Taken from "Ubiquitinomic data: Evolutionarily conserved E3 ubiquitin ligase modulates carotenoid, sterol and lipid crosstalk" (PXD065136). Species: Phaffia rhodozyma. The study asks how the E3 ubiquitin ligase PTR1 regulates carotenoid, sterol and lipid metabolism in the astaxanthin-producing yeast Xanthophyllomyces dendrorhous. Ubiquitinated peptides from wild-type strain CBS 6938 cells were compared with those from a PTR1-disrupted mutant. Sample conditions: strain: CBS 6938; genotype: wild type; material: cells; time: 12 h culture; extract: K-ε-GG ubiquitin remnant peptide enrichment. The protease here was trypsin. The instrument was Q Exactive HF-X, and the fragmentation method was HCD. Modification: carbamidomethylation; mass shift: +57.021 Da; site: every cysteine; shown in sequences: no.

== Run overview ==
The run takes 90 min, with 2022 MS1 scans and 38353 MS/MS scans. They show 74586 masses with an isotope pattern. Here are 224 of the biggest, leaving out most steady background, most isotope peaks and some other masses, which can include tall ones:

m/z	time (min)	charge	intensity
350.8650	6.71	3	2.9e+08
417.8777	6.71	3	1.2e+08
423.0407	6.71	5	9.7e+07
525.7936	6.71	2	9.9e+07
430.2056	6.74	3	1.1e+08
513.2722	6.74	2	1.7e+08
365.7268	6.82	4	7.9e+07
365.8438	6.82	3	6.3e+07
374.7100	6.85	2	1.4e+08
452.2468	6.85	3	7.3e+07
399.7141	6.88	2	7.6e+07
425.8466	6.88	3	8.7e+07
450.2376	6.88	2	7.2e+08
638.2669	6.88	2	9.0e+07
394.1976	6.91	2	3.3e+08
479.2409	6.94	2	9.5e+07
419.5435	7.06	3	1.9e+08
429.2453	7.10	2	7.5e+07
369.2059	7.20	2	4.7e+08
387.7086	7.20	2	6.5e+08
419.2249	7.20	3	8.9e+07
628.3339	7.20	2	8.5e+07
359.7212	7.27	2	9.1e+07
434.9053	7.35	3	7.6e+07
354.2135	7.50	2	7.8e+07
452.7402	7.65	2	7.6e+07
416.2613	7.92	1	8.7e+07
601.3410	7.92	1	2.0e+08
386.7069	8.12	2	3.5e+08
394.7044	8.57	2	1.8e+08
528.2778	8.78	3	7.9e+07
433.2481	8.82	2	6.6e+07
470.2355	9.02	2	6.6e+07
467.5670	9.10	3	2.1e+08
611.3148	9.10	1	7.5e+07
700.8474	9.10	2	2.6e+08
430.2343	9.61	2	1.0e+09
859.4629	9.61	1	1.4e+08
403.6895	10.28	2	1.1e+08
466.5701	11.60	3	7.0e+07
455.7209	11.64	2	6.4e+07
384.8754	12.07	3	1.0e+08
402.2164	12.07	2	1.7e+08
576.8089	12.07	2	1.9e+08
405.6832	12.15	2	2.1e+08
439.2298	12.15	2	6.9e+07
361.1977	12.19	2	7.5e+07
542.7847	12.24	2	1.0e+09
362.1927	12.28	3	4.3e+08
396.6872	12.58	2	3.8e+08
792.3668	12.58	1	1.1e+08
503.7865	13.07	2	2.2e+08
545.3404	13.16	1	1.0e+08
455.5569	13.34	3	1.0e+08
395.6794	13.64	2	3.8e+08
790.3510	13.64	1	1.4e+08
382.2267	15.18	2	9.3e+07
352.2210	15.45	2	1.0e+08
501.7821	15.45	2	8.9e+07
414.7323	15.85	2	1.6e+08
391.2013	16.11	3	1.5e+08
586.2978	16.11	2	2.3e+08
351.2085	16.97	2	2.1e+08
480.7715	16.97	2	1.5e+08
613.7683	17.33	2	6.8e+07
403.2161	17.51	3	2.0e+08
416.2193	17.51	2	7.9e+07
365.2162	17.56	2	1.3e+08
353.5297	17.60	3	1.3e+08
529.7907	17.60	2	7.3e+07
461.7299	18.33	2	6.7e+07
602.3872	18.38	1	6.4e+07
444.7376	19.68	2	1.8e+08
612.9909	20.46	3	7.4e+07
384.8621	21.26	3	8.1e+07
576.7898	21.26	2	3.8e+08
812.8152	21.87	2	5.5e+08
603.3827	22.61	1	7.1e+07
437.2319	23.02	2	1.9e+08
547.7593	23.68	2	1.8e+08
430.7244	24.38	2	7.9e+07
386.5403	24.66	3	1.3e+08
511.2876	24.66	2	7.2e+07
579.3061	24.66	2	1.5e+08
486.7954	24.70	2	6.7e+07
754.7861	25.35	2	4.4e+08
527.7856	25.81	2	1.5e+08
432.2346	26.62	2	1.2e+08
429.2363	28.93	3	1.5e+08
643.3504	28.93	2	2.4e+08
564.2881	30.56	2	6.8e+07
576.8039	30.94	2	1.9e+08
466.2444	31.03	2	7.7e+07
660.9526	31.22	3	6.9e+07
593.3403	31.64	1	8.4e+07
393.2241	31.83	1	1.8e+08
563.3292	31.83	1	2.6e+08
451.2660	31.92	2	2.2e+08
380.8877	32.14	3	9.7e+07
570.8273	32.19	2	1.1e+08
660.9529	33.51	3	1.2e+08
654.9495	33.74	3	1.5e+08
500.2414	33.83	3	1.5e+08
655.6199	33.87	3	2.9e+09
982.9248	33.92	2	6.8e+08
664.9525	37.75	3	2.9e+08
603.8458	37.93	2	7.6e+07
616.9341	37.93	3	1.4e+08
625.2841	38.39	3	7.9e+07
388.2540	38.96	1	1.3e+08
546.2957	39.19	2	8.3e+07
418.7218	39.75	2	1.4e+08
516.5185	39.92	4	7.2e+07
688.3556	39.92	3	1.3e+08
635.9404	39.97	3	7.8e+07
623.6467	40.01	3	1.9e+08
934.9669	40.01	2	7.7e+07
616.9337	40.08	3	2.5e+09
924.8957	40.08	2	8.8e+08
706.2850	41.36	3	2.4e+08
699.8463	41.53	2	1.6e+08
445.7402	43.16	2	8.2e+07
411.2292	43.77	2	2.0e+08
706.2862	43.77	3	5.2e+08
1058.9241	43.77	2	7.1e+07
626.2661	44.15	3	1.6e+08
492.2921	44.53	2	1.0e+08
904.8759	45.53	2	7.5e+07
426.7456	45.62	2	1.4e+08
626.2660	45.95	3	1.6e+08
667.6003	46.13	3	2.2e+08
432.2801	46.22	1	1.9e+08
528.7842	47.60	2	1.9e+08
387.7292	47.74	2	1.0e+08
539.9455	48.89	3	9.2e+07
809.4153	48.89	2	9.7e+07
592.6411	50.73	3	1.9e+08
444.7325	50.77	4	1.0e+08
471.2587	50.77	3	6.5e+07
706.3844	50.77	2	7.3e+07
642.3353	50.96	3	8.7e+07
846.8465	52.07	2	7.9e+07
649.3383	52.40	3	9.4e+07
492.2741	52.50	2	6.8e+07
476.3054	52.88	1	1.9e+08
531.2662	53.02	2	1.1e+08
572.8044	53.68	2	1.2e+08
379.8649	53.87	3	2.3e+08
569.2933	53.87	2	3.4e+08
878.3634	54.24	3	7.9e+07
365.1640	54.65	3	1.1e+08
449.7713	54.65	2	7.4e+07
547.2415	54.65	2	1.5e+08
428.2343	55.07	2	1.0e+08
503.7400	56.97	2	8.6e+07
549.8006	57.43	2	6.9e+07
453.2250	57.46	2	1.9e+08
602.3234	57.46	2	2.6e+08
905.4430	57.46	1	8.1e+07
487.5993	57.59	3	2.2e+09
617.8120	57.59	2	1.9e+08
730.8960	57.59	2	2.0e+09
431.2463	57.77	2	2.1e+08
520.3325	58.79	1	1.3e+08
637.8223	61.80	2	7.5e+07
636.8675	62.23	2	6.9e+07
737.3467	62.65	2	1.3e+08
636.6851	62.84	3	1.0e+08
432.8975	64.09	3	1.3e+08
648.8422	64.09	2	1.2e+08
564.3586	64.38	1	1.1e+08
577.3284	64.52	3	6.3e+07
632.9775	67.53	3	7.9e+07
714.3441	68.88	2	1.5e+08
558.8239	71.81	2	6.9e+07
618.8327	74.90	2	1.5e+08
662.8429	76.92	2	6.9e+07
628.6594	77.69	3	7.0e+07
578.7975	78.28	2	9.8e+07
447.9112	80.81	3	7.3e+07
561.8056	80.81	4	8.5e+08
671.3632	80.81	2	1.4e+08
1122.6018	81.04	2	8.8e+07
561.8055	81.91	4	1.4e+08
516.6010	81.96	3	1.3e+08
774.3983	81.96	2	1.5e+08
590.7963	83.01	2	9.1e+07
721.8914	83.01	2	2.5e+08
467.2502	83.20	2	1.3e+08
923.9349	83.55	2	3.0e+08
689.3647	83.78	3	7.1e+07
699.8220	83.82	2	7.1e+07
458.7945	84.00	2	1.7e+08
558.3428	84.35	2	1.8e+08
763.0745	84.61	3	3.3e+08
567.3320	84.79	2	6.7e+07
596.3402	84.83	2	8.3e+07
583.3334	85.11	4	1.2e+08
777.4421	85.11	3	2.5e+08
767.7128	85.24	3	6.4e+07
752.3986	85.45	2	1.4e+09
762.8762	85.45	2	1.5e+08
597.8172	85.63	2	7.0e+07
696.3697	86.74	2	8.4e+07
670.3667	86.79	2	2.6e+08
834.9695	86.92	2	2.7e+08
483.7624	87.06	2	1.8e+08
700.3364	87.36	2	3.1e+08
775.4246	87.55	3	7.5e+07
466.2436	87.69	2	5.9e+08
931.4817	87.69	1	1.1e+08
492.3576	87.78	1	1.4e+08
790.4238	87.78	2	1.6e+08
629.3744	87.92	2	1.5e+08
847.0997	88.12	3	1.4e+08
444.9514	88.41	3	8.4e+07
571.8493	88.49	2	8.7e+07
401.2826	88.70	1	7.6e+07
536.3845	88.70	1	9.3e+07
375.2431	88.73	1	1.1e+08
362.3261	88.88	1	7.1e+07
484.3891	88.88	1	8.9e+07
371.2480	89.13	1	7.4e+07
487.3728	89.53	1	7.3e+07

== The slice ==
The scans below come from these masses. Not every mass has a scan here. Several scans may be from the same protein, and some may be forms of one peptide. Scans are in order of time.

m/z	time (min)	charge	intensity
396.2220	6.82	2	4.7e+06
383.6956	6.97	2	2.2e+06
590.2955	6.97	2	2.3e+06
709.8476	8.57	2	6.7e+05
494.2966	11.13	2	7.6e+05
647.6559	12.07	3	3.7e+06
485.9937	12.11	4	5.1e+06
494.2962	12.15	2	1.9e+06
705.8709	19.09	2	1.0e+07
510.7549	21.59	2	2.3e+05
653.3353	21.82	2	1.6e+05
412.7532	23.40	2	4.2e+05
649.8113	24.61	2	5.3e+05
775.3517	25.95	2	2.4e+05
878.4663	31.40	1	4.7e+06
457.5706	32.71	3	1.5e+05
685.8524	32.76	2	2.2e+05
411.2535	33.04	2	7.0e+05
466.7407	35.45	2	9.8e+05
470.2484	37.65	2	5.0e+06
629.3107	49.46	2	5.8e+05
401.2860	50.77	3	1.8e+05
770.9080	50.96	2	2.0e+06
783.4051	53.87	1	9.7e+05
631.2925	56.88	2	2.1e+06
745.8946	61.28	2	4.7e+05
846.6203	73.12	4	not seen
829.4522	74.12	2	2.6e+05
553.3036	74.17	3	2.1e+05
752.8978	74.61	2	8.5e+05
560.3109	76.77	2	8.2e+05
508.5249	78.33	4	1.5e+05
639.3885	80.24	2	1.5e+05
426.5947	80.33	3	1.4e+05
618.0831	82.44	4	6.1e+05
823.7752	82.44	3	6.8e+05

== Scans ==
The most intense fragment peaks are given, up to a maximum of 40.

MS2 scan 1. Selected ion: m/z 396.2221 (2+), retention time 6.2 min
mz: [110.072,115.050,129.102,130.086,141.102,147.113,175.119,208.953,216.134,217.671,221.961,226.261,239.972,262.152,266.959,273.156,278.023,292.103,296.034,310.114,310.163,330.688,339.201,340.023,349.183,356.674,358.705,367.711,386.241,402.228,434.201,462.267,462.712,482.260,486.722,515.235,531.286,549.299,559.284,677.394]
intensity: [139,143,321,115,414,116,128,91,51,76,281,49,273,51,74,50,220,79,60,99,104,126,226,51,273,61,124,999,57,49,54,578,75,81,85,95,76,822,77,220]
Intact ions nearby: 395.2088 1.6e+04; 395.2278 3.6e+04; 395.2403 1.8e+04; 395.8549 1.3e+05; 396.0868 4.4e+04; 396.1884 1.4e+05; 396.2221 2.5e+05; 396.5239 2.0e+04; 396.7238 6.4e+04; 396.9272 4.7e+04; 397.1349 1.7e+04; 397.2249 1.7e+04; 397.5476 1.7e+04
Best match: KNSSISR, strong, 85%; NKSSISR, very weak, 10%
The peaks leave doubt about the order of one residue pair.
Source protein: Uncharacterized conserved protein (A0A0F7SLU8, Phaffia rhodozyma)
Ion assignments, assuming the first: y1 at 175.119 | y2 at 262.152 | y4 at 462.267 | y5 at 549.299 | y5-H2O at 531.286

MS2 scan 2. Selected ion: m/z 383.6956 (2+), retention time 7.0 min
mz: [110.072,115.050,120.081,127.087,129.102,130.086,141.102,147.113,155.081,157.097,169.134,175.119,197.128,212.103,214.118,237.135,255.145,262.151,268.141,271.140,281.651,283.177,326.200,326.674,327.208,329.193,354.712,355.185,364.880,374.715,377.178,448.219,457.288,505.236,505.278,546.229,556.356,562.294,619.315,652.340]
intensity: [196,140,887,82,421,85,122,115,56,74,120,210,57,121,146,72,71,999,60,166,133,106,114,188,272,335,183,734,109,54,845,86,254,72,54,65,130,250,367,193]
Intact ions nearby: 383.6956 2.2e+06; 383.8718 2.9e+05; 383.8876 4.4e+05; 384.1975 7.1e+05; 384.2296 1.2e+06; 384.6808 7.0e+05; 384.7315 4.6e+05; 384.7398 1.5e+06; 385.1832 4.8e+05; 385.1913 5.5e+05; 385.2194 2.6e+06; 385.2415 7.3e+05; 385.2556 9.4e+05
Best match: GFGKDSR, very strong, 99%
Source protein: Lysosomal trafficking regulator LYST and related BEACH and WD40 repeat proteins (A0A0F7SI78, Phaffia rhodozyma)
Ion assignments: y1 at 175.119 | y2 at 262.151 | y3 at 377.178 | y4 at 505.278 | y5 at 562.294 | y5++ at 281.651 | y6++ at 355.185 | b5 at 505.236 | FGKD internal at 448.219 | imm F at 120.081

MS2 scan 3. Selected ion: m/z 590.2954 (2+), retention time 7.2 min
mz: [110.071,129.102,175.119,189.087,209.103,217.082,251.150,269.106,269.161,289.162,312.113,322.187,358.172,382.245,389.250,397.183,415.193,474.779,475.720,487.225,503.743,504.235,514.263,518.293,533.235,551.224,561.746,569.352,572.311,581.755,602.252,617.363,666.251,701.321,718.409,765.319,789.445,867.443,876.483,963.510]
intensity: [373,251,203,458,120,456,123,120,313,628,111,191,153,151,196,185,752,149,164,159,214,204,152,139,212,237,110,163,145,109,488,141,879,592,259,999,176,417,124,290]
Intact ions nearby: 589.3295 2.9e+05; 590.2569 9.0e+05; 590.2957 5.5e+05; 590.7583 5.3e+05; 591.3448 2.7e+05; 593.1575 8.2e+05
Best match: SESSATVEK[+114.0429]K, very strong, 98%
Source protein: M-phase inducer phosphatase (A0A0F7SKM7, Phaffia rhodozyma)
Ion assignments: y2 at 389.250 | y3 at 518.293 | y4 at 617.363 | y5 at 718.409 | y6 at 789.445 | y7 at 876.483 | y8 at 963.510 | b2 at 217.082 | y1-H2O at 129.102 | a2 at 189.087

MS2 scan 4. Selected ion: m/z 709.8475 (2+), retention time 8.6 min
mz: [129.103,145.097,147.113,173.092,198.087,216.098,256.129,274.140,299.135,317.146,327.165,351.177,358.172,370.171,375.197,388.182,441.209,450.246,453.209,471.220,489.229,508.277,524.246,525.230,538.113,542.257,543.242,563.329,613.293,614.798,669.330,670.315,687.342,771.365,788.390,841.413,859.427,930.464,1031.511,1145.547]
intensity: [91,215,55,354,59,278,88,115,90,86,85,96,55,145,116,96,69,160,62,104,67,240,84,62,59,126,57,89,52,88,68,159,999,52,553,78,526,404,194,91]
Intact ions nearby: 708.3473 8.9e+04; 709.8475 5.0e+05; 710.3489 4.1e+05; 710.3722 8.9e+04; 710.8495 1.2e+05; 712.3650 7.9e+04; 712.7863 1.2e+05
Best match: TATNTAATPSQNNK, very strong, 99%
Source protein: RNA helicase (A0A0F7SFJ3, Phaffia rhodozyma)
Ion assignments: y1 at 147.113 | y3 at 375.197 | y6 at 687.342 | y7 at 788.390 | y8 at 859.427 | y9 at 930.464 | y10 at 1031.511 | y11 at 1145.547 | b2 at 173.092 | b3 at 274.140 | b4 at 388.182 | b5 at 489.229 | y1-H2O at 129.103 | y3-NH3 at 358.172 | y6-H2O at 669.330 | y6-NH3 at 670.315 | y7-NH3 at 771.365 | y8-H2O at 841.413 | y12-H2O++ at 614.798 | b3-H2O at 256.129 | b4-H2O at 370.171 | b5-H2O at 471.220 | b6-H2O at 542.257 | b6-NH3 at 543.242 | b7-H2O at 613.293 | a2 at 145.097 | TN-H2O internal at 198.087 | TN internal at 216.098 | TNT-H2O internal at 299.135 | TNT internal at 317.146

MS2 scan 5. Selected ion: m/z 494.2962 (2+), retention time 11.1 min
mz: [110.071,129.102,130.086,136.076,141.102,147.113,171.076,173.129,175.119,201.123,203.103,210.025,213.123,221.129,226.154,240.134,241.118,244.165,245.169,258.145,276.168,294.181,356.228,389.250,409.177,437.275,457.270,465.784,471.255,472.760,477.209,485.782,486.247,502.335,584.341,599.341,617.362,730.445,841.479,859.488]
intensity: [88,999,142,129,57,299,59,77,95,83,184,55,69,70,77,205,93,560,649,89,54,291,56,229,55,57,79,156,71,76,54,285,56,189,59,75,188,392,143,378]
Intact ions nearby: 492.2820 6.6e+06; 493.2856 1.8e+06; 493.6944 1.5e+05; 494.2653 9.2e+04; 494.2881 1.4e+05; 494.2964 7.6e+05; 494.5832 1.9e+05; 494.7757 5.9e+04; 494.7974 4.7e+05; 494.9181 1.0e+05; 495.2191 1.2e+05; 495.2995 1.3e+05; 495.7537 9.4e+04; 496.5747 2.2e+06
Best match: KELDLK[+114.0429]K, very strong, 99%
Source protein: Uncharacterized protein (A0A0F7SNM2, Phaffia rhodozyma)
Ion assignments: y1 at 147.113 | y2 at 389.250 | y3 at 502.335 | y4 at 617.362 | y5 at 730.445 | y6 at 859.488 | b2 at 258.145 | b5 at 599.341 | b6 at 841.479 | y1-H2O at 129.102 | y1-NH3 at 130.086 | b2-H2O at 240.134 | b2-NH3 at 241.118 | prec-NH3++ at 485.782 | DLK[+114.0429] internal at 471.255 | LDLK[+114.0429] internal at 584.341

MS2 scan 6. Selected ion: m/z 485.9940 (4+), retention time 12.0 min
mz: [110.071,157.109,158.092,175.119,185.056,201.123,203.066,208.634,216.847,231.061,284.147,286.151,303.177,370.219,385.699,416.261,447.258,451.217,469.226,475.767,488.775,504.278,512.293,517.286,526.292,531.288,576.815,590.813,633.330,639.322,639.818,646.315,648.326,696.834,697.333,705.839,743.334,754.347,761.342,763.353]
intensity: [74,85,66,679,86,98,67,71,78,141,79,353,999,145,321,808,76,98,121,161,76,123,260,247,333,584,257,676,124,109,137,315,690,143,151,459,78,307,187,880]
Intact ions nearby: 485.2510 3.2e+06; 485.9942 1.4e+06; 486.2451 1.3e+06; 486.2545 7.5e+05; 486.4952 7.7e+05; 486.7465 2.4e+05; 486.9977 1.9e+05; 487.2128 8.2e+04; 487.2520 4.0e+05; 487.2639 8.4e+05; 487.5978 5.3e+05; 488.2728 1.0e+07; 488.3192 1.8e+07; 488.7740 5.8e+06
Best match: RPSK[+114.0429]RPGGTEDDDLQR, very strong, 99%
Source protein: Equilibrative nucleoside transporter protein (A0A0F7SLI9, Phaffia rhodozyma)
Ion assignments: y1 at 175.119 | y2 at 303.177 | y3 at 416.261 | y3++ at 208.634 | y4 at 531.288 | y5 at 646.315 | y6 at 761.342 | b5++ at 370.219 | b7++ at 447.258 | b8++ at 475.767 | b9++ at 526.292 | b10++ at 590.813 | b11++ at 648.326 | b12++ at 705.839 | b13++ at 763.353 | y1-H2O at 157.109 | y1-NH3 at 158.092 | y2-NH3 at 286.151 | y6-H2O at 743.334 | b9-H2O++ at 517.286 | b11-H2O++ at 639.322 | b11-NH3++ at 639.818 | b12-H2O++ at 696.834 | b13-H2O++ at 754.347 | DD-CO internal at 203.066 | DD internal at 231.061 | b12-H2O++ 13C at 697.333

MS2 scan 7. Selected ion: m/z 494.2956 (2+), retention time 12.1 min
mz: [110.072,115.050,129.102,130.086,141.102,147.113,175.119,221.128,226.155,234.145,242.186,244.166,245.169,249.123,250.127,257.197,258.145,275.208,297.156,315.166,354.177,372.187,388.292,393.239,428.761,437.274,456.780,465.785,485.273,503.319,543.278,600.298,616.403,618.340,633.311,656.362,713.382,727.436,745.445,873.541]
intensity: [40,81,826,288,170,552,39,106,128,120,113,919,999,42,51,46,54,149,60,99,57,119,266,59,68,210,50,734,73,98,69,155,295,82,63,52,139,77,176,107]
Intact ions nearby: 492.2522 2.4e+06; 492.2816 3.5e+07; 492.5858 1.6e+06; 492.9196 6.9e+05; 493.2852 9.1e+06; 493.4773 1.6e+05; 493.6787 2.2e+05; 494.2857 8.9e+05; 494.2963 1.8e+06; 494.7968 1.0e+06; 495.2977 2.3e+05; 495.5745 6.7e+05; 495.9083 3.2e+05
Best match: K[+114.0429]ELDLKK, very strong, 99%
Source protein: Uncharacterized protein (A0A0F7SNM2, Phaffia rhodozyma)
Ion assignments: y1 at 147.113 | y2 at 275.208 | y3 at 388.292 | y4 at 503.319 | y5 at 616.403 | y6 at 745.445 | b2 at 372.187 | b3 at 485.273 | b4 at 600.298 | b5 at 713.382 | y1-H2O at 129.102 | y1-NH3 at 130.086 | y2-H2O at 257.197 | y6-H2O at 727.436 | b2-H2O at 354.177

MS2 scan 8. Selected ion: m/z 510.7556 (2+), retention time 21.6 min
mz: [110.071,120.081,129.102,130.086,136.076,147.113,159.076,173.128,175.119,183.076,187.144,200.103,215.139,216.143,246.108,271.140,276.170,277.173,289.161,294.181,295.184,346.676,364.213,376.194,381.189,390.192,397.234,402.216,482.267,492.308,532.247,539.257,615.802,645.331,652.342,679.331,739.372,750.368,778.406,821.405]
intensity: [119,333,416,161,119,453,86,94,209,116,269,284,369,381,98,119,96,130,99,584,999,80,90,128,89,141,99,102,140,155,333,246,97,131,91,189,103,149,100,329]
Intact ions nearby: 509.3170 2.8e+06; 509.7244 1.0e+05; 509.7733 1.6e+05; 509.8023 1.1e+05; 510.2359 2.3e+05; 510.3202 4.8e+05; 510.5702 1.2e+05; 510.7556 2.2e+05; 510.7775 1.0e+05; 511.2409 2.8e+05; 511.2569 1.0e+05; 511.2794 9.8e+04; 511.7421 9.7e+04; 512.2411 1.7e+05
Best match: AQAAGFYHR, very strong, 99%
Source protein: 4-aminobutyrate aminotransferase (A0A0F7STH8, Phaffia rhodozyma)
Ion assignments: y1 at 175.119 | y5 at 679.331 | y6 at 750.368 | y7 at 821.405 | b2 at 200.103 | b3 at 271.140 | b2-NH3 at 183.076 | b5-H2O at 381.189 | imm H at 110.071 | imm F at 120.081 | imm Y at 136.076

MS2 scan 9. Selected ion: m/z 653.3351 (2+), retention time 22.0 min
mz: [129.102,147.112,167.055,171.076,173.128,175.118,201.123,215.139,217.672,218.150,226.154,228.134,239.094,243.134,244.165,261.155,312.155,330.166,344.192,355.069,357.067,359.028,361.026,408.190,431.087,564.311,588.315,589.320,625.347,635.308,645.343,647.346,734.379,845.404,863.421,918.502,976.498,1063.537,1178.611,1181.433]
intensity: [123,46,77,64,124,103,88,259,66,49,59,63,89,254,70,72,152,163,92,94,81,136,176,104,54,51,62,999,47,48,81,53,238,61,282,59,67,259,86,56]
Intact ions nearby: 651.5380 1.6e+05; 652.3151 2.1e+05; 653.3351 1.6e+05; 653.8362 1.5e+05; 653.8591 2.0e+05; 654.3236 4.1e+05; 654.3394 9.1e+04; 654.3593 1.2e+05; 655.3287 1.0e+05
Best match: LESIESTEK[+114.0429]R, very strong, 99%
Source protein: Uncharacterized protein (A0A0F7SG96, Phaffia rhodozyma)
Ion assignments: y1 at 175.118 | y4 at 647.346 | y5 at 734.379 | y6 at 863.421 | y7 at 976.498 | y8 at 1063.537 | b2 at 243.134 | b3 at 330.166 | y6-H2O at 845.404 | b3-H2O at 312.155 | a2 at 215.139

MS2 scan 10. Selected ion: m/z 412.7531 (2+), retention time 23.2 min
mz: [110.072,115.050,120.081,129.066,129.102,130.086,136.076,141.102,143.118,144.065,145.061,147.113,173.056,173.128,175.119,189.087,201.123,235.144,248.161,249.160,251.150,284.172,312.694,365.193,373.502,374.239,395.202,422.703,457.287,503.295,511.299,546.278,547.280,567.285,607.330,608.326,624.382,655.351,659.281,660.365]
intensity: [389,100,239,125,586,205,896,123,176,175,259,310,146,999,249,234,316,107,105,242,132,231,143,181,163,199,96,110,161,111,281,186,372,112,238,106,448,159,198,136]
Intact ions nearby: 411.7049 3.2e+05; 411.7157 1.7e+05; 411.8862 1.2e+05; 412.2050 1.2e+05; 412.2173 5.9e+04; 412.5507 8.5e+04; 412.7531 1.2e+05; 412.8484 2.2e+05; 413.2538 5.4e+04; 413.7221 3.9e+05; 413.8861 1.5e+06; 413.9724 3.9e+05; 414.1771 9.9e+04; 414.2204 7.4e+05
Best match: SIIHNLK, moderate, 65%; something unlisted, very weak, 35%
Source protein: Transcriptional regulator (paiB, A0A0F7SVT5, Phaffia rhodozyma), if the peptide is right
Ion assignments: y1 at 147.113 | y3 at 374.239 | y4 at 511.299 | y5 at 624.382 | y5++ at 312.694 | b2 at 201.123 | y1-H2O at 129.102 | y1-NH3 at 130.086 | a2 at 173.128 | IHN internal at 365.193 | imm H at 110.072

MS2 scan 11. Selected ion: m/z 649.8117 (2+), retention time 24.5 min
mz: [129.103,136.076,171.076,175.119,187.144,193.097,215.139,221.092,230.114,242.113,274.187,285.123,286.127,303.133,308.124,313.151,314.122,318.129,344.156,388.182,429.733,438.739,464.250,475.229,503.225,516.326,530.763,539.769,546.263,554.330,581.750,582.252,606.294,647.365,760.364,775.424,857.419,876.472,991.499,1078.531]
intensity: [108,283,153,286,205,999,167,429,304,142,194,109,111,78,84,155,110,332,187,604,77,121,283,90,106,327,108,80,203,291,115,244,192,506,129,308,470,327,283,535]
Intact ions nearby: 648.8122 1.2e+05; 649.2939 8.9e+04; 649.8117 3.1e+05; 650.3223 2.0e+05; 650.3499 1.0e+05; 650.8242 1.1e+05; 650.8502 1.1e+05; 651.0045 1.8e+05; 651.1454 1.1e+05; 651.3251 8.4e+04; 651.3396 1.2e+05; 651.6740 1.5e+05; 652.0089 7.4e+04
Best match: GYSDTQMK[+114.0429]VR, very strong, 99%
Source protein: Equilibrative nucleoside transporter protein (A0A0F7SLI9, Phaffia rhodozyma)
Ion assignments: y1 at 175.119 | y2 at 274.187 | y3 at 516.326 | y4 at 647.365 | y5 at 775.424 | y6 at 876.472 | y6++ at 438.739 | y7 at 991.499 | y8 at 1078.531 | y8++ at 539.769 | b2 at 221.092 | b3 at 308.124 | y6-H2O++ at 429.733 | y8-H2O++ at 530.763 | a2 at 193.097 | TQ internal at 230.114 | imm Y at 136.076

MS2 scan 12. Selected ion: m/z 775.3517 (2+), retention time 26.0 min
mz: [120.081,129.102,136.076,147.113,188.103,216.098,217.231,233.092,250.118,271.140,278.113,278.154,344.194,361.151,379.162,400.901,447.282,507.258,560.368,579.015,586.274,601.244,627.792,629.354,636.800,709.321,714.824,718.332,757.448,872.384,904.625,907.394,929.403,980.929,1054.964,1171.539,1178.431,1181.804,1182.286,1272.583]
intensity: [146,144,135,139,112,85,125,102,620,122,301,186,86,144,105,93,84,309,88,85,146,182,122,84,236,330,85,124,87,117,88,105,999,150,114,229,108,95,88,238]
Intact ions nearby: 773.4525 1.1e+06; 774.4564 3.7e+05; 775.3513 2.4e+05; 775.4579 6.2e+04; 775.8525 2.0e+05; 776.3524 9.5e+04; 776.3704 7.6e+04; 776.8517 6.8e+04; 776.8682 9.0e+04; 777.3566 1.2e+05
Best match: NYTK[+114.0429]GYSDTQMK, very strong, 99%
Source protein: Equilibrative nucleoside transporter protein (A0A0F7SLI9, Phaffia rhodozyma)
Ion assignments: y1 at 147.113 | y2 at 278.154 | y4 at 507.258 | y6 at 709.321 | y7 at 872.384 | y8 at 929.403 | y9 at 1171.539 | y9++ at 586.274 | y10 at 1272.583 | y10++ at 636.800 | y11++ at 718.332 | b2 at 278.113 | b3 at 379.162 | y1-H2O at 129.102 | y10-H2O++ at 627.792 | b3-H2O at 361.151 | a2 at 250.118 | TK[+114.0429] internal at 344.194 | imm Y at 136.076

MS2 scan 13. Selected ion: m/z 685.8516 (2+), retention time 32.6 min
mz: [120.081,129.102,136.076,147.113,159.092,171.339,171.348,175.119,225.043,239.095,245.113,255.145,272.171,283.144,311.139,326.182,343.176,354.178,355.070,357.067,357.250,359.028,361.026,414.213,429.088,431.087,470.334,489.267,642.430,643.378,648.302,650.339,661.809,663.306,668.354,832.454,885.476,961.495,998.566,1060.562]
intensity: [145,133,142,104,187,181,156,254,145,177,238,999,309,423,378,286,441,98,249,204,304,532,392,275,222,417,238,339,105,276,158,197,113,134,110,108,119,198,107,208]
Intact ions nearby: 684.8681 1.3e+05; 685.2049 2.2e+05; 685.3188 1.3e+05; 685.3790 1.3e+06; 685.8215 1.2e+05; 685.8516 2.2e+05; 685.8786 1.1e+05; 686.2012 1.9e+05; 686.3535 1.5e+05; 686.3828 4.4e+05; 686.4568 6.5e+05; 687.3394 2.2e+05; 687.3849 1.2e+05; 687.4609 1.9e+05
Best match: FYVETK[+114.0429]PSTGK, very strong, 99%
Source protein: Transcriptional regulator (paiB, A0A0F7SVT5, Phaffia rhodozyma)
Ion assignments: y1 at 147.113 | y5 at 489.267 | y7 at 832.454 | y8 at 961.495 | y9 at 1060.562 | b2 at 311.139 | y1-H2O at 129.102 | a2 at 283.144 | imm F at 120.081 | imm Y at 136.076

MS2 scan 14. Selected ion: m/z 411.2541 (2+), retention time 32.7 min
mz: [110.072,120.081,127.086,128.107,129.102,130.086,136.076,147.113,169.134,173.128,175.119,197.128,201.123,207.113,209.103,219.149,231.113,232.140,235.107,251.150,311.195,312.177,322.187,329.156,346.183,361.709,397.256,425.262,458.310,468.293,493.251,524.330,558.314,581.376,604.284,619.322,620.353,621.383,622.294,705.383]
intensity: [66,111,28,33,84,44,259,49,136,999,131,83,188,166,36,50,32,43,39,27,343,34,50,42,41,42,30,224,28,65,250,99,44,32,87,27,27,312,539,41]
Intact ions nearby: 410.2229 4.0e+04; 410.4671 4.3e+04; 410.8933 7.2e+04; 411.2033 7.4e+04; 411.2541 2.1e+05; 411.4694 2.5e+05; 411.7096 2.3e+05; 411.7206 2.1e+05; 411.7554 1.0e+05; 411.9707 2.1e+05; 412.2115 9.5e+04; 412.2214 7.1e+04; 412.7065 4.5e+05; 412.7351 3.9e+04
Best match: SIPVLHR, very strong, 98%
Source protein: Transcriptional regulator (paiB, A0A0F7SVT5, Phaffia rhodozyma)
Ion assignments: y1 at 175.119 | y2 at 312.177 | y3 at 425.262 | y4 at 524.330 | y5 at 621.383 | y5++ at 311.195 | b2 at 201.123 | a2 at 173.128 | PV-CO internal at 169.134 | PV internal at 197.128 | LH internal at 251.150 | imm H at 110.072

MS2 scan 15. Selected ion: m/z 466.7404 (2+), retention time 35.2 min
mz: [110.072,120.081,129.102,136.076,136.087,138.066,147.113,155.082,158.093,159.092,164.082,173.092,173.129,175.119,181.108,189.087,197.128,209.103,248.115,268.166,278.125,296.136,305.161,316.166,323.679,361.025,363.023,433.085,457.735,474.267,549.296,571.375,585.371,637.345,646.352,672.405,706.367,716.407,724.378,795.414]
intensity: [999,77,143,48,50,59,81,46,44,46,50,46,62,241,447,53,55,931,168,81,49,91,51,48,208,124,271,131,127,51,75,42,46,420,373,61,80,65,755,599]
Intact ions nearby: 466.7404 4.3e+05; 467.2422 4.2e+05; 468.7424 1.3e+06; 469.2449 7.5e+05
Best match: HASPAFFR, very strong, 99%
Source protein: 4-aminobutyrate aminotransferase (A0A0F7STH8, Phaffia rhodozyma)
Ion assignments: y1 at 175.119 | y5 at 637.345 | y6 at 724.378 | y7 at 795.414 | b2 at 209.103 | b3 at 296.136 | y1-NH3 at 158.093 | y2-NH3 at 305.161 | y6-H2O at 706.367 | b3-H2O at 278.125 | a2 at 181.108 | prec-H2O++ at 457.735 | PAF internal at 316.166 | imm H at 110.072 | imm F at 120.081

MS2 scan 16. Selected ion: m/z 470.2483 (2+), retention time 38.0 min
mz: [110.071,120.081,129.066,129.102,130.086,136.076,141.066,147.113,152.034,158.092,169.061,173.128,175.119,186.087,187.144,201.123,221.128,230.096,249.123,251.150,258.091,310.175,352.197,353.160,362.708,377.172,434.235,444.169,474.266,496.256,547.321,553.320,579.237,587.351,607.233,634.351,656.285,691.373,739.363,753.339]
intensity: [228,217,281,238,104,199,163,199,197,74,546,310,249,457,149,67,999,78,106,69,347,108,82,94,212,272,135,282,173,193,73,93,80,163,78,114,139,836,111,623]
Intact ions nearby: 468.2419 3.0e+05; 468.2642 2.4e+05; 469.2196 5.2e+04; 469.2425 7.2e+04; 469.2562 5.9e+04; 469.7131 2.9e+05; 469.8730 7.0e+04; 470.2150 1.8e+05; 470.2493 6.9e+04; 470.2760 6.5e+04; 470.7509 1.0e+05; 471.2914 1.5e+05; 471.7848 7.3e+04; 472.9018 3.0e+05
Best match: TFGSLSATR, very strong, 99%
Source protein: 4-aminobutyrate aminotransferase (A0A0F7STH8, Phaffia rhodozyma)
Ion assignments: y1 at 175.119 | y4 at 434.235 | y5 at 547.321 | y6 at 634.351 | y7 at 691.373 | b2 at 249.123 | y1-NH3 at 158.092 | a2 at 221.128 | imm F at 120.081

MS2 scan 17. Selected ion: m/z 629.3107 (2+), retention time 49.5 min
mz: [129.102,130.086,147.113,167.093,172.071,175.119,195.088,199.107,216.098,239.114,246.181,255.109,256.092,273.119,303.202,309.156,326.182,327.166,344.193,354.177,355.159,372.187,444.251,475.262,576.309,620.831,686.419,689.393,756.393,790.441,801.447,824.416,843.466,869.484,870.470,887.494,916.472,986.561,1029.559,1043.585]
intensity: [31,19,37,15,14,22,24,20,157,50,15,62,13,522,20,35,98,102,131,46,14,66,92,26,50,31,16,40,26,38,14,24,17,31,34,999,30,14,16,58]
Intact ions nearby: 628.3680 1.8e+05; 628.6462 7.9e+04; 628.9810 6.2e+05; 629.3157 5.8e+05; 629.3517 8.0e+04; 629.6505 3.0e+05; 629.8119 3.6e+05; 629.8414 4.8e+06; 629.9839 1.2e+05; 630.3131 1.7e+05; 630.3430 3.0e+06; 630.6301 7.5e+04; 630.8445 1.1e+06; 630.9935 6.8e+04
Best match: not identified
Some peaks fit a peptide that may have been co-isolated: TNGVPTLTSVNR [z=2] - y1 at 175.119 | b2 at 216.098 | b3 at 273.119 | b4 at 372.187 | y4 at 475.262 | y5 at 576.309 | y6 at 689.393 | y7 at 790.441 | y8 at 887.494 | y9 at 986.561 | y10 at 1043.585

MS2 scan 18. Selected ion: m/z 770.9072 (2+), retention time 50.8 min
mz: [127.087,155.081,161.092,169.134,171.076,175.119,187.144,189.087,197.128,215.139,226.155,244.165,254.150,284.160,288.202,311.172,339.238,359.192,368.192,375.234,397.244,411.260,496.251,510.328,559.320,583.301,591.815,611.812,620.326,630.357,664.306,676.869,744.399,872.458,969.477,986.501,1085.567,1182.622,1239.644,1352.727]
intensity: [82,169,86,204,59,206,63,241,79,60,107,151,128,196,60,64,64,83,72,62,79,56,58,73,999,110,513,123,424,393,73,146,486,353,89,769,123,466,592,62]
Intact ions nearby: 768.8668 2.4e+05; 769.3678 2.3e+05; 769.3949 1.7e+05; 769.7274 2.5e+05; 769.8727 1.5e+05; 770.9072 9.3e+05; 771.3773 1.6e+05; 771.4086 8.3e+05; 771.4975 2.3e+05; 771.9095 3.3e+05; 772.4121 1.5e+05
Best match: TSIGPVNQNAPSSLR, very strong, 99%
Source protein: RNA helicase (A0A0F7SFJ3, Phaffia rhodozyma)
Ion assignments: y1 at 175.119 | y2 at 288.202 | y3 at 375.234 | y5 at 559.320 | y6 at 630.357 | y7 at 744.399 | y8 at 872.458 | y9 at 986.501 | y10 at 1085.567 | y11 at 1182.622 | y11++ at 591.815 | y12 at 1239.644 | y12++ at 620.326 | y13 at 1352.727 | y13++ at 676.869 | b2 at 189.087 | b4 at 359.192 | y9-NH3 at 969.477 | y11-NH3++ at 583.301 | y12-NH3++ at 611.812 | b2-H2O at 171.076 | b3-H2O at 284.160 | a2 at 161.092 | GP-CO internal at 127.087 | GP internal at 155.081 | PV-CO internal at 169.134 | PV internal at 197.128 | GPV internal at 254.150 | PVN internal at 311.172 | GPVN internal at 368.192

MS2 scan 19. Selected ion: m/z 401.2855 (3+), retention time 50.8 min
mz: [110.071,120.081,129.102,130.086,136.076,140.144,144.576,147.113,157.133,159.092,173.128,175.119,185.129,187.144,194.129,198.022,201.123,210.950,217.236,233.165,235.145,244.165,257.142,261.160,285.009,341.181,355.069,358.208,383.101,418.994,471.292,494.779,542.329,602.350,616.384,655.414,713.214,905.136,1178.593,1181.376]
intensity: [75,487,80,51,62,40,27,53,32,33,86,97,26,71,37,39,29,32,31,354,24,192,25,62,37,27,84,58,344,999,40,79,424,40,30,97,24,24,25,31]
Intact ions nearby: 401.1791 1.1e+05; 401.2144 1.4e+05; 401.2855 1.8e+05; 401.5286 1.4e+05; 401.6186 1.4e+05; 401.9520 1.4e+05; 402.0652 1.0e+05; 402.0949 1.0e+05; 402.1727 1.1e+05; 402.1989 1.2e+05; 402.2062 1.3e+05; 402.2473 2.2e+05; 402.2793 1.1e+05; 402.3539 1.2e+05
Best match: no peptide assigned

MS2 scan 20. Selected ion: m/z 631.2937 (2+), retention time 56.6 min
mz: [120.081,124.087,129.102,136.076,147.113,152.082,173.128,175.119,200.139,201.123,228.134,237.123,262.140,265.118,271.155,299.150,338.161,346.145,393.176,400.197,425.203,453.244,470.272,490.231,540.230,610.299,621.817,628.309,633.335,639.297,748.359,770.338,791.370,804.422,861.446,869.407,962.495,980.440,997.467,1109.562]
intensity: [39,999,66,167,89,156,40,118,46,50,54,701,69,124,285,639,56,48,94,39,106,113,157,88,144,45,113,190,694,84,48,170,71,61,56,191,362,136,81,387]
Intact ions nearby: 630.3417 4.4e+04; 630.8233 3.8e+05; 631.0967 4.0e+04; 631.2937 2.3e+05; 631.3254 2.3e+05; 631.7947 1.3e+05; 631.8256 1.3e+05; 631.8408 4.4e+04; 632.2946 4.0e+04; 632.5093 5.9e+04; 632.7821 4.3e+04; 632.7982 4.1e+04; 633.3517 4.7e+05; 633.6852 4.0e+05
Best match: TYQVMVDYDK, very strong, 99%
Source protein: 4-aminobutyrate aminotransferase (A0A0F7STH8, Phaffia rhodozyma)
Ion assignments: y1 at 147.113 | y2 at 262.140 | y3 at 425.203 | y4 at 540.230 | y5 at 639.297 | y6 at 770.338 | y7 at 869.407 | y8 at 997.467 | b2 at 265.118 | b3 at 393.176 | y1-H2O at 129.102 | y8-NH3 at 980.440 | y8-H2O++ at 490.231 | a2 at 237.123 | MVD internal at 346.145 | imm Y at 136.076

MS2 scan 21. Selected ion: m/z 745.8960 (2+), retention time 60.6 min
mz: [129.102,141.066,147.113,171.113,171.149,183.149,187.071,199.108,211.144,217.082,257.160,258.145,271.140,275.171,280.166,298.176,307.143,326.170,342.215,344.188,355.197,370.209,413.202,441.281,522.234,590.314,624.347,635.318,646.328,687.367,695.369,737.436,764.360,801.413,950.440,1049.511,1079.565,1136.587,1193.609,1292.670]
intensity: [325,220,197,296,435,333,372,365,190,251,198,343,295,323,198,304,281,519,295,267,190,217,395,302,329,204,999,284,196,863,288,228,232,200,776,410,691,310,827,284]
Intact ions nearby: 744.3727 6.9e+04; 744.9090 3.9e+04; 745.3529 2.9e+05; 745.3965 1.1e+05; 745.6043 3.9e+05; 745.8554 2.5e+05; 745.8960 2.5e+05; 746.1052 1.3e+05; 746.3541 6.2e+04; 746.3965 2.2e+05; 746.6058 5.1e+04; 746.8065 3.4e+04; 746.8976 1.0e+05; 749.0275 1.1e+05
Best match: TPVGGPGGMLPPTGPR, strong, 90%
Source protein: RNA helicase (A0A0F7SFJ3, Phaffia rhodozyma)
Ion assignments: y6 at 624.347 | y7 at 737.436 | y11 at 1079.565 | y12 at 1136.587 | y13 at 1193.609 | y14 at 1292.670 | y15++ at 695.369 | b2 at 199.108 | b3 at 298.176 | b4 at 355.197 | b3-H2O at 280.166 | a2 at 171.113

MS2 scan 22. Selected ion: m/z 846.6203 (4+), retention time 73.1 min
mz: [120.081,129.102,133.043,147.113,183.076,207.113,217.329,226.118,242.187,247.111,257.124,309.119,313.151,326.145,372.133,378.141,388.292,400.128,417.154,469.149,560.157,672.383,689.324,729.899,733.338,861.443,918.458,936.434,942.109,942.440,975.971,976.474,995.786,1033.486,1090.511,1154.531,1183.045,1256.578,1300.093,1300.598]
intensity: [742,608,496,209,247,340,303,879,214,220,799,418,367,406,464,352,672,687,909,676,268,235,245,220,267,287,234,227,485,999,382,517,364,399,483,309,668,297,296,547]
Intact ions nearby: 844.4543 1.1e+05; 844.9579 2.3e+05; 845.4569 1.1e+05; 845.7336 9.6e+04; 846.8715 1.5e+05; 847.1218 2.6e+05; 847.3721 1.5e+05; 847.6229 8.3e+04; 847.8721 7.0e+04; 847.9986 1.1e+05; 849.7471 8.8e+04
Best match: [-17.0265]-QAGCCPQSFGGANDDDFDDAERK[+114.0429]ELDLKK, strong, 95%
Source protein: Uncharacterized protein (A0A0F7SNM2, Phaffia rhodozyma)
Ion assignments: y1 at 147.113 | y3 at 388.292 | y10++ at 672.383 | y11++ at 729.899 | y14++ at 918.458 | y15++ at 975.971 | y16++ at 1033.486 | y16+++ at 689.324 | y17++ at 1090.511 | y19++ at 1154.531 | y20++ at 1183.045 | y21++ at 1256.578 | y22++ at 1300.093 | y24+++ at 942.109 | b2 at 183.076 | b4 at 400.128 | b5 at 560.157 | y1-H2O at 129.102 | a4 at 372.133 | PQS internal at 313.151 | imm F at 120.081 | imm C(cam) at 133.043 | y24+++ 13C at 942.440 | y15++ 13C at 976.474 | y22++ 13C at 1300.598

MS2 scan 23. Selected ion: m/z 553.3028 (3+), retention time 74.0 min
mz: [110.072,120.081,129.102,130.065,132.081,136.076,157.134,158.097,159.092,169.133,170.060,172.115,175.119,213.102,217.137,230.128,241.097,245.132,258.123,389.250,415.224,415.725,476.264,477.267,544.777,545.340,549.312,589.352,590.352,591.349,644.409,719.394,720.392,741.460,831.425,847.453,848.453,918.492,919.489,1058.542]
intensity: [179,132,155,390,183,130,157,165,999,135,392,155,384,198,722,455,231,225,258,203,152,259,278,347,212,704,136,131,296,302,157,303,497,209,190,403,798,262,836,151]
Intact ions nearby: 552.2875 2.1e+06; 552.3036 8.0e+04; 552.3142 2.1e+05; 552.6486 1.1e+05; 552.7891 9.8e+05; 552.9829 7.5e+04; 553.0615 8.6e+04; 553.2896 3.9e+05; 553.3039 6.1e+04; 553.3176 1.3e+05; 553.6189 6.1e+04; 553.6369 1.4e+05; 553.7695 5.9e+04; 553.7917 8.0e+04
Best match: MILK[+114.0429]DDSPVGVLTR, very strong, 99%
Source protein: Uncharacterized protein (A0A0F7SG96, Phaffia rhodozyma)
Ion assignments: y1 at 175.119 | y3 at 389.250 | y5 at 545.340 | y6 at 644.409 | y7 at 741.460 | y10 at 1058.542 | b2 at 245.132 | a2 at 217.137

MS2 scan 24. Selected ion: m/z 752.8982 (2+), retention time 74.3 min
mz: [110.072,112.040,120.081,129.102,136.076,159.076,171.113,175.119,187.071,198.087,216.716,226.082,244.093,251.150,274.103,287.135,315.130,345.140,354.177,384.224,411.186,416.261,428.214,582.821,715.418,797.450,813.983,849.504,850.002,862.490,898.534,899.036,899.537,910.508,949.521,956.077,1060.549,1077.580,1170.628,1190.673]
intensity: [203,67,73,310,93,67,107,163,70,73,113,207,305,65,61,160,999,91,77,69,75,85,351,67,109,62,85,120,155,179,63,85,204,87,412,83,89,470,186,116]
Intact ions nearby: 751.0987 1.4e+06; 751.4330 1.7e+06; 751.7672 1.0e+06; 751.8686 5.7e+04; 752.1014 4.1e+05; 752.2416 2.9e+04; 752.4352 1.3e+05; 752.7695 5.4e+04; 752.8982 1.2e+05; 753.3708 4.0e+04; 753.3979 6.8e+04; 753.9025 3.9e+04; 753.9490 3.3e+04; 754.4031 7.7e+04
Best match: [+42.0106]-SNAIQSFGK[+114.0429]GALR, very strong, 99%
Source protein: Equilibrative nucleoside transporter protein (A0A0F7SLI9, Phaffia rhodozyma)
Ion assignments: y1 at 175.119 | y4 at 416.261 | y6 at 715.418 | y7 at 862.490 | y8 at 949.521 | y9 at 1077.580 | y10 at 1190.673 | b2 at 244.093 | b3 at 315.130 | b4 at 428.214 | y9-NH3 at 1060.549 | b2-H2O at 226.082 | b4-NH3 at 411.186 | a3 at 287.135 | imm F at 120.081

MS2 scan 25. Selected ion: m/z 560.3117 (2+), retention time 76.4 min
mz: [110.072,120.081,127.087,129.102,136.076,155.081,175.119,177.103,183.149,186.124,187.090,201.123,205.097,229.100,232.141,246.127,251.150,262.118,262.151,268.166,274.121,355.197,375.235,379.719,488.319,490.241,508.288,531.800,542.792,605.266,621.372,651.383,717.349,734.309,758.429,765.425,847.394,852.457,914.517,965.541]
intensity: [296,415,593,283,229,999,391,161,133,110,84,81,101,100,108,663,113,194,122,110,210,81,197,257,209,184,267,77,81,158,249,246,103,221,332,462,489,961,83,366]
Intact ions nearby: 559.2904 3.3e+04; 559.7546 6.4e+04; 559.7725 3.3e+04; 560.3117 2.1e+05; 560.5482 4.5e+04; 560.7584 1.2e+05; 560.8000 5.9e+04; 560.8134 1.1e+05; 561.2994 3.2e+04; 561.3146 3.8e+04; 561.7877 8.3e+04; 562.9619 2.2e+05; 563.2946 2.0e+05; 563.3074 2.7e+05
Best match: GPLSNYILSR, very strong, 99%
Source protein: RNA helicase (A0A0F7SFJ3, Phaffia rhodozyma)
Ion assignments: y1 at 175.119 | y2 at 262.151 | y3 at 375.235 | y4 at 488.319 | y5 at 651.383 | y6 at 765.425 | y7 at 852.457 | y8 at 965.541 | y9++ at 531.800 | b2 at 155.081 | b3 at 268.166 | b4 at 355.197 | a2 at 127.087 | LS internal at 201.123 | imm Y at 136.076

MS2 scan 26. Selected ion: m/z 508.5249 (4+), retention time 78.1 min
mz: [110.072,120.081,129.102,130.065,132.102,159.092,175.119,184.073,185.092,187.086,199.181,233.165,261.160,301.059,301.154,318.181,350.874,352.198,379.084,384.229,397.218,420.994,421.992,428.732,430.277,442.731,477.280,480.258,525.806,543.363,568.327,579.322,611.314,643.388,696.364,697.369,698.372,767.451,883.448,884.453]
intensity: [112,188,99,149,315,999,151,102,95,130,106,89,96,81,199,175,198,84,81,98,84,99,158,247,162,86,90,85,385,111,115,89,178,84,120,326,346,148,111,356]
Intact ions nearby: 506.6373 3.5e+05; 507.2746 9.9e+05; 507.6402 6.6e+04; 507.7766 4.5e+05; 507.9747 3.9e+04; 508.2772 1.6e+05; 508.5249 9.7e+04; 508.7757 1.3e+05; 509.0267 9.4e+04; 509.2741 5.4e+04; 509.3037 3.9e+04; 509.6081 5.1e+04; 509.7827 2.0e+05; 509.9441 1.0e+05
Best match: TLHSATPSWPSVSHLALAR, strong, 90%
Source protein: Uncharacterized conserved protein (A0A0F7SLU8, Phaffia rhodozyma)
Ion assignments: y1 at 175.119 | y4 at 430.277 | y5 at 543.363 | y7 at 767.451 | y7++ at 384.229 | y9++ at 477.280 | y10++ at 525.806 | y10+++ at 350.874 | b3 at 352.198 | b6 at 611.314 | PS internal at 185.092 | imm H at 110.072 | imm W at 159.092

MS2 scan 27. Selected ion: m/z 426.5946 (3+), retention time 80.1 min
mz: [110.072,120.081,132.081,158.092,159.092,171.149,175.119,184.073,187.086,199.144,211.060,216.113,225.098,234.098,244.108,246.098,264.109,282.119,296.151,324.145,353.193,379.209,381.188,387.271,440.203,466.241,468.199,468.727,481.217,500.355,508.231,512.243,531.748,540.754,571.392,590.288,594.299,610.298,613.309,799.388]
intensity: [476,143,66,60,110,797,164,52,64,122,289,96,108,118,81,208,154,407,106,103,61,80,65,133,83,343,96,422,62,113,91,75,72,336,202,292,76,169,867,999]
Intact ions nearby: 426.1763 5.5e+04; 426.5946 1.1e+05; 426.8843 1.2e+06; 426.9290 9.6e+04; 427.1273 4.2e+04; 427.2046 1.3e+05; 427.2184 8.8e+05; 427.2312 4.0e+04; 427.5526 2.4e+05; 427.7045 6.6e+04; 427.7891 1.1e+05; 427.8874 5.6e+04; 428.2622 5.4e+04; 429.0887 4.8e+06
Best match: TNHQLLAILVR, very strong, 99%
Source protein: Uncharacterized conserved protein (A0A0F7SLU8, Phaffia rhodozyma)
Ion assignments: y1 at 175.119 | y3 at 387.271 | y4 at 500.355 | y5 at 571.392 | b4 at 481.217 | b5 at 594.299 | y1-NH3 at 158.092 | imm H at 110.072
Probable second peptide in the scan: VVGSHWFSFGR [z=3] - b2 at 199.144 | y3 at 379.209 | y4 at 466.241 | y5 at 613.309 | y6 at 799.388

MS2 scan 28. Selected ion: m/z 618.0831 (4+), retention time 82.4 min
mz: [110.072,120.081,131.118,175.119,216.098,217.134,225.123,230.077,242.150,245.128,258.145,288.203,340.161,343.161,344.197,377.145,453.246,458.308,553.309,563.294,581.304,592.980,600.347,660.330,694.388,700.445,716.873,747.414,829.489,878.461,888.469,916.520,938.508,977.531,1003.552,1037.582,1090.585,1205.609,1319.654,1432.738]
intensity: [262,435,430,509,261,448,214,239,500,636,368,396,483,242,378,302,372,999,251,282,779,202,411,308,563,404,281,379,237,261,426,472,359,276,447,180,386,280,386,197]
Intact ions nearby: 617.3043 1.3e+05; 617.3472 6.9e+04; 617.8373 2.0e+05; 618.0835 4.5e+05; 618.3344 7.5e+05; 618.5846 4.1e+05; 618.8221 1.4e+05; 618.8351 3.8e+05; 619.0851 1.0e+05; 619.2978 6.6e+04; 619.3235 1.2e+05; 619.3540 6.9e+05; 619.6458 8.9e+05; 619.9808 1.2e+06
Best match: LQTTHIPFVLNDSSSEK[+114.0429]GILR, very strong, 99%
Source protein: Transcriptional regulator (paiB, A0A0F7SVT5, Phaffia rhodozyma)
Ion assignments: y1 at 175.119 | y2 at 288.203 | y4 at 458.308 | y5 at 700.445 | y6 at 829.489 | y7 at 916.520 | y8 at 1003.552 | y9 at 1090.585 | y10 at 1205.609 | y11 at 1319.654 | y11++ at 660.330 | y12 at 1432.738 | y12++ at 716.873 | y15++ at 888.469 | b2 at 242.150 | b5 at 581.304 | b6 at 694.388 | b8 at 938.508 | b9 at 1037.582 | b2-NH3 at 225.123 | b5-H2O at 563.294 | a5 at 553.309 | PF-CO internal at 217.134 | ND internal at 230.077 | PF internal at 245.128 | TTH internal at 340.161 | LND internal at 343.161 | PFV internal at 344.197 | TTHI internal at 453.246 | imm H at 110.072 | imm F at 120.081

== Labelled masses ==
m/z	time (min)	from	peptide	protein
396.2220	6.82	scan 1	KNSSISR	Uncharacterized conserved protein (A0A0F7SLU8)
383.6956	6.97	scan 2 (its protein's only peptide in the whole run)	GFGKDSR	Lysosomal trafficking regulator LYST and related BEACH and WD40 repeat proteins (A0A0F7SI78) (rests on one peptide)
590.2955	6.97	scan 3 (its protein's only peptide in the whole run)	SESSATVEK[+114.0429]K	M-phase inducer phosphatase (A0A0F7SKM7) (rests on one peptide)
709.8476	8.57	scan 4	TATNTAATPSQNNK	RNA helicase (A0A0F7SFJ3)
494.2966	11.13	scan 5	KELDLK[+114.0429]K	Uncharacterized protein (A0A0F7SNM2)
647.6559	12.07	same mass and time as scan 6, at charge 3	RPSK[+114.0429]RPGGTEDDDLQR	Equilibrative nucleoside transporter protein (A0A0F7SLI9)
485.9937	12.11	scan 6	RPSK[+114.0429]RPGGTEDDDLQR	Equilibrative nucleoside transporter protein (A0A0F7SLI9)
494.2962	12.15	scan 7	K[+114.0429]ELDLKK	Uncharacterized protein (A0A0F7SNM2)
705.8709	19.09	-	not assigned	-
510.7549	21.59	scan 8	AQAAGFYHR	4-aminobutyrate aminotransferase (A0A0F7STH8)
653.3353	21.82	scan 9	LESIESTEK[+114.0429]R	Uncharacterized protein (A0A0F7SG96)
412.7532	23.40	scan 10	SIIHNLK (uncertain)	paiB, if the peptide is right
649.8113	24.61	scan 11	GYSDTQMK[+114.0429]VR	Equilibrative nucleoside transporter protein (A0A0F7SLI9)
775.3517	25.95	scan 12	NYTK[+114.0429]GYSDTQMK	Equilibrative nucleoside transporter protein (A0A0F7SLI9)
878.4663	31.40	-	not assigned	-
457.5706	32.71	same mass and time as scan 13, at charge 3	FYVETK[+114.0429]PSTGK	paiB
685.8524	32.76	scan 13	FYVETK[+114.0429]PSTGK	paiB
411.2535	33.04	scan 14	SIPVLHR	paiB
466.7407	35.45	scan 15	HASPAFFR	4-aminobutyrate aminotransferase (A0A0F7STH8)
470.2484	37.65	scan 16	TFGSLSATR	4-aminobutyrate aminotransferase (A0A0F7STH8)
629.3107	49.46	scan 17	not assigned	-
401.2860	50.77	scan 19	not assigned	-
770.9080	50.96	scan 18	TSIGPVNQNAPSSLR	RNA helicase (A0A0F7SFJ3)
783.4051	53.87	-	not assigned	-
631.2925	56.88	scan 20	TYQVMVDYDK	4-aminobutyrate aminotransferase (A0A0F7STH8)
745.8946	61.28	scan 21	TPVGGPGGMLPPTGPR	RNA helicase (A0A0F7SFJ3)
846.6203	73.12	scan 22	[-17.0265]-QAGCCPQSFGGANDDDFDDAERK[+114.0429]ELDLKK	Uncharacterized protein (A0A0F7SNM2)
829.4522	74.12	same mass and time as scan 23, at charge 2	MILK[+114.0429]DDSPVGVLTR	Uncharacterized protein (A0A0F7SG96)
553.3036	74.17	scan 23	MILK[+114.0429]DDSPVGVLTR	Uncharacterized protein (A0A0F7SG96)
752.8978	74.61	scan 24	[+42.0106]-SNAIQSFGK[+114.0429]GALR	Equilibrative nucleoside transporter protein (A0A0F7SLI9)
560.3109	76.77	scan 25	GPLSNYILSR	RNA helicase (A0A0F7SFJ3)
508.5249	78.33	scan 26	TLHSATPSWPSVSHLALAR	Uncharacterized conserved protein (A0A0F7SLU8)
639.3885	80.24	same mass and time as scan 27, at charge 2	TNHQLLAILVR	Uncharacterized conserved protein (A0A0F7SLU8)
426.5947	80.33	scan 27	TNHQLLAILVR	Uncharacterized conserved protein (A0A0F7SLU8)
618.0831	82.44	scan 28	LQTTHIPFVLNDSSSEK[+114.0429]GILR	paiB
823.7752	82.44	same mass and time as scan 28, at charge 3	LQTTHIPFVLNDSSSEK[+114.0429]GILR	paiB

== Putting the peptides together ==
- Scans 1, 26 and 27: 3 peptides of Uncharacterized conserved protein (A0A0F7SLU8, Phaffia rhodozyma). These scans cover residues 438-448, 578-596 and 972-978 of its 1327 residues.
- Scans 4, 18, 21 and 25: 4 peptides of RNA helicase (A0A0F7SFJ3, Phaffia rhodozyma). These scans cover residues 349-358, 1361-1375, 1460-1473 and 1608-1623 of its 1631 residues.
- Scans 5, 7 and 22: 2 peptides of Uncharacterized protein (A0A0F7SNM2, Phaffia rhodozyma). These scans cover residues 40-68 of its 99 residues.
- Scans 6, 11, 12 and 24: 4 peptides of Equilibrative nucleoside transporter protein (A0A0F7SLI9, Phaffia rhodozyma). These scans cover residues 2-14, 18-31 and 184-199 of its 494 residues.
- Scans 8, 15, 16 and 20: 4 peptides of 4-aminobutyrate aminotransferase (A0A0F7STH8, Phaffia rhodozyma). These scans cover residues 80-89, 235-243, 316-323 and 376-384 of its 519 residues.
- Scans 9 and 23: 2 peptides of Uncharacterized protein (A0A0F7SG96, Phaffia rhodozyma). These scans cover residues 1-14 and 315-324 of its 389 residues.
- Scans 13, 14 and 28: 3 peptides of Transcriptional regulator (paiB, A0A0F7SVT5, Phaffia rhodozyma). These scans cover residues 12-18, 40-60 and 105-115 of its 249 residues. Scan 10 may belong here too.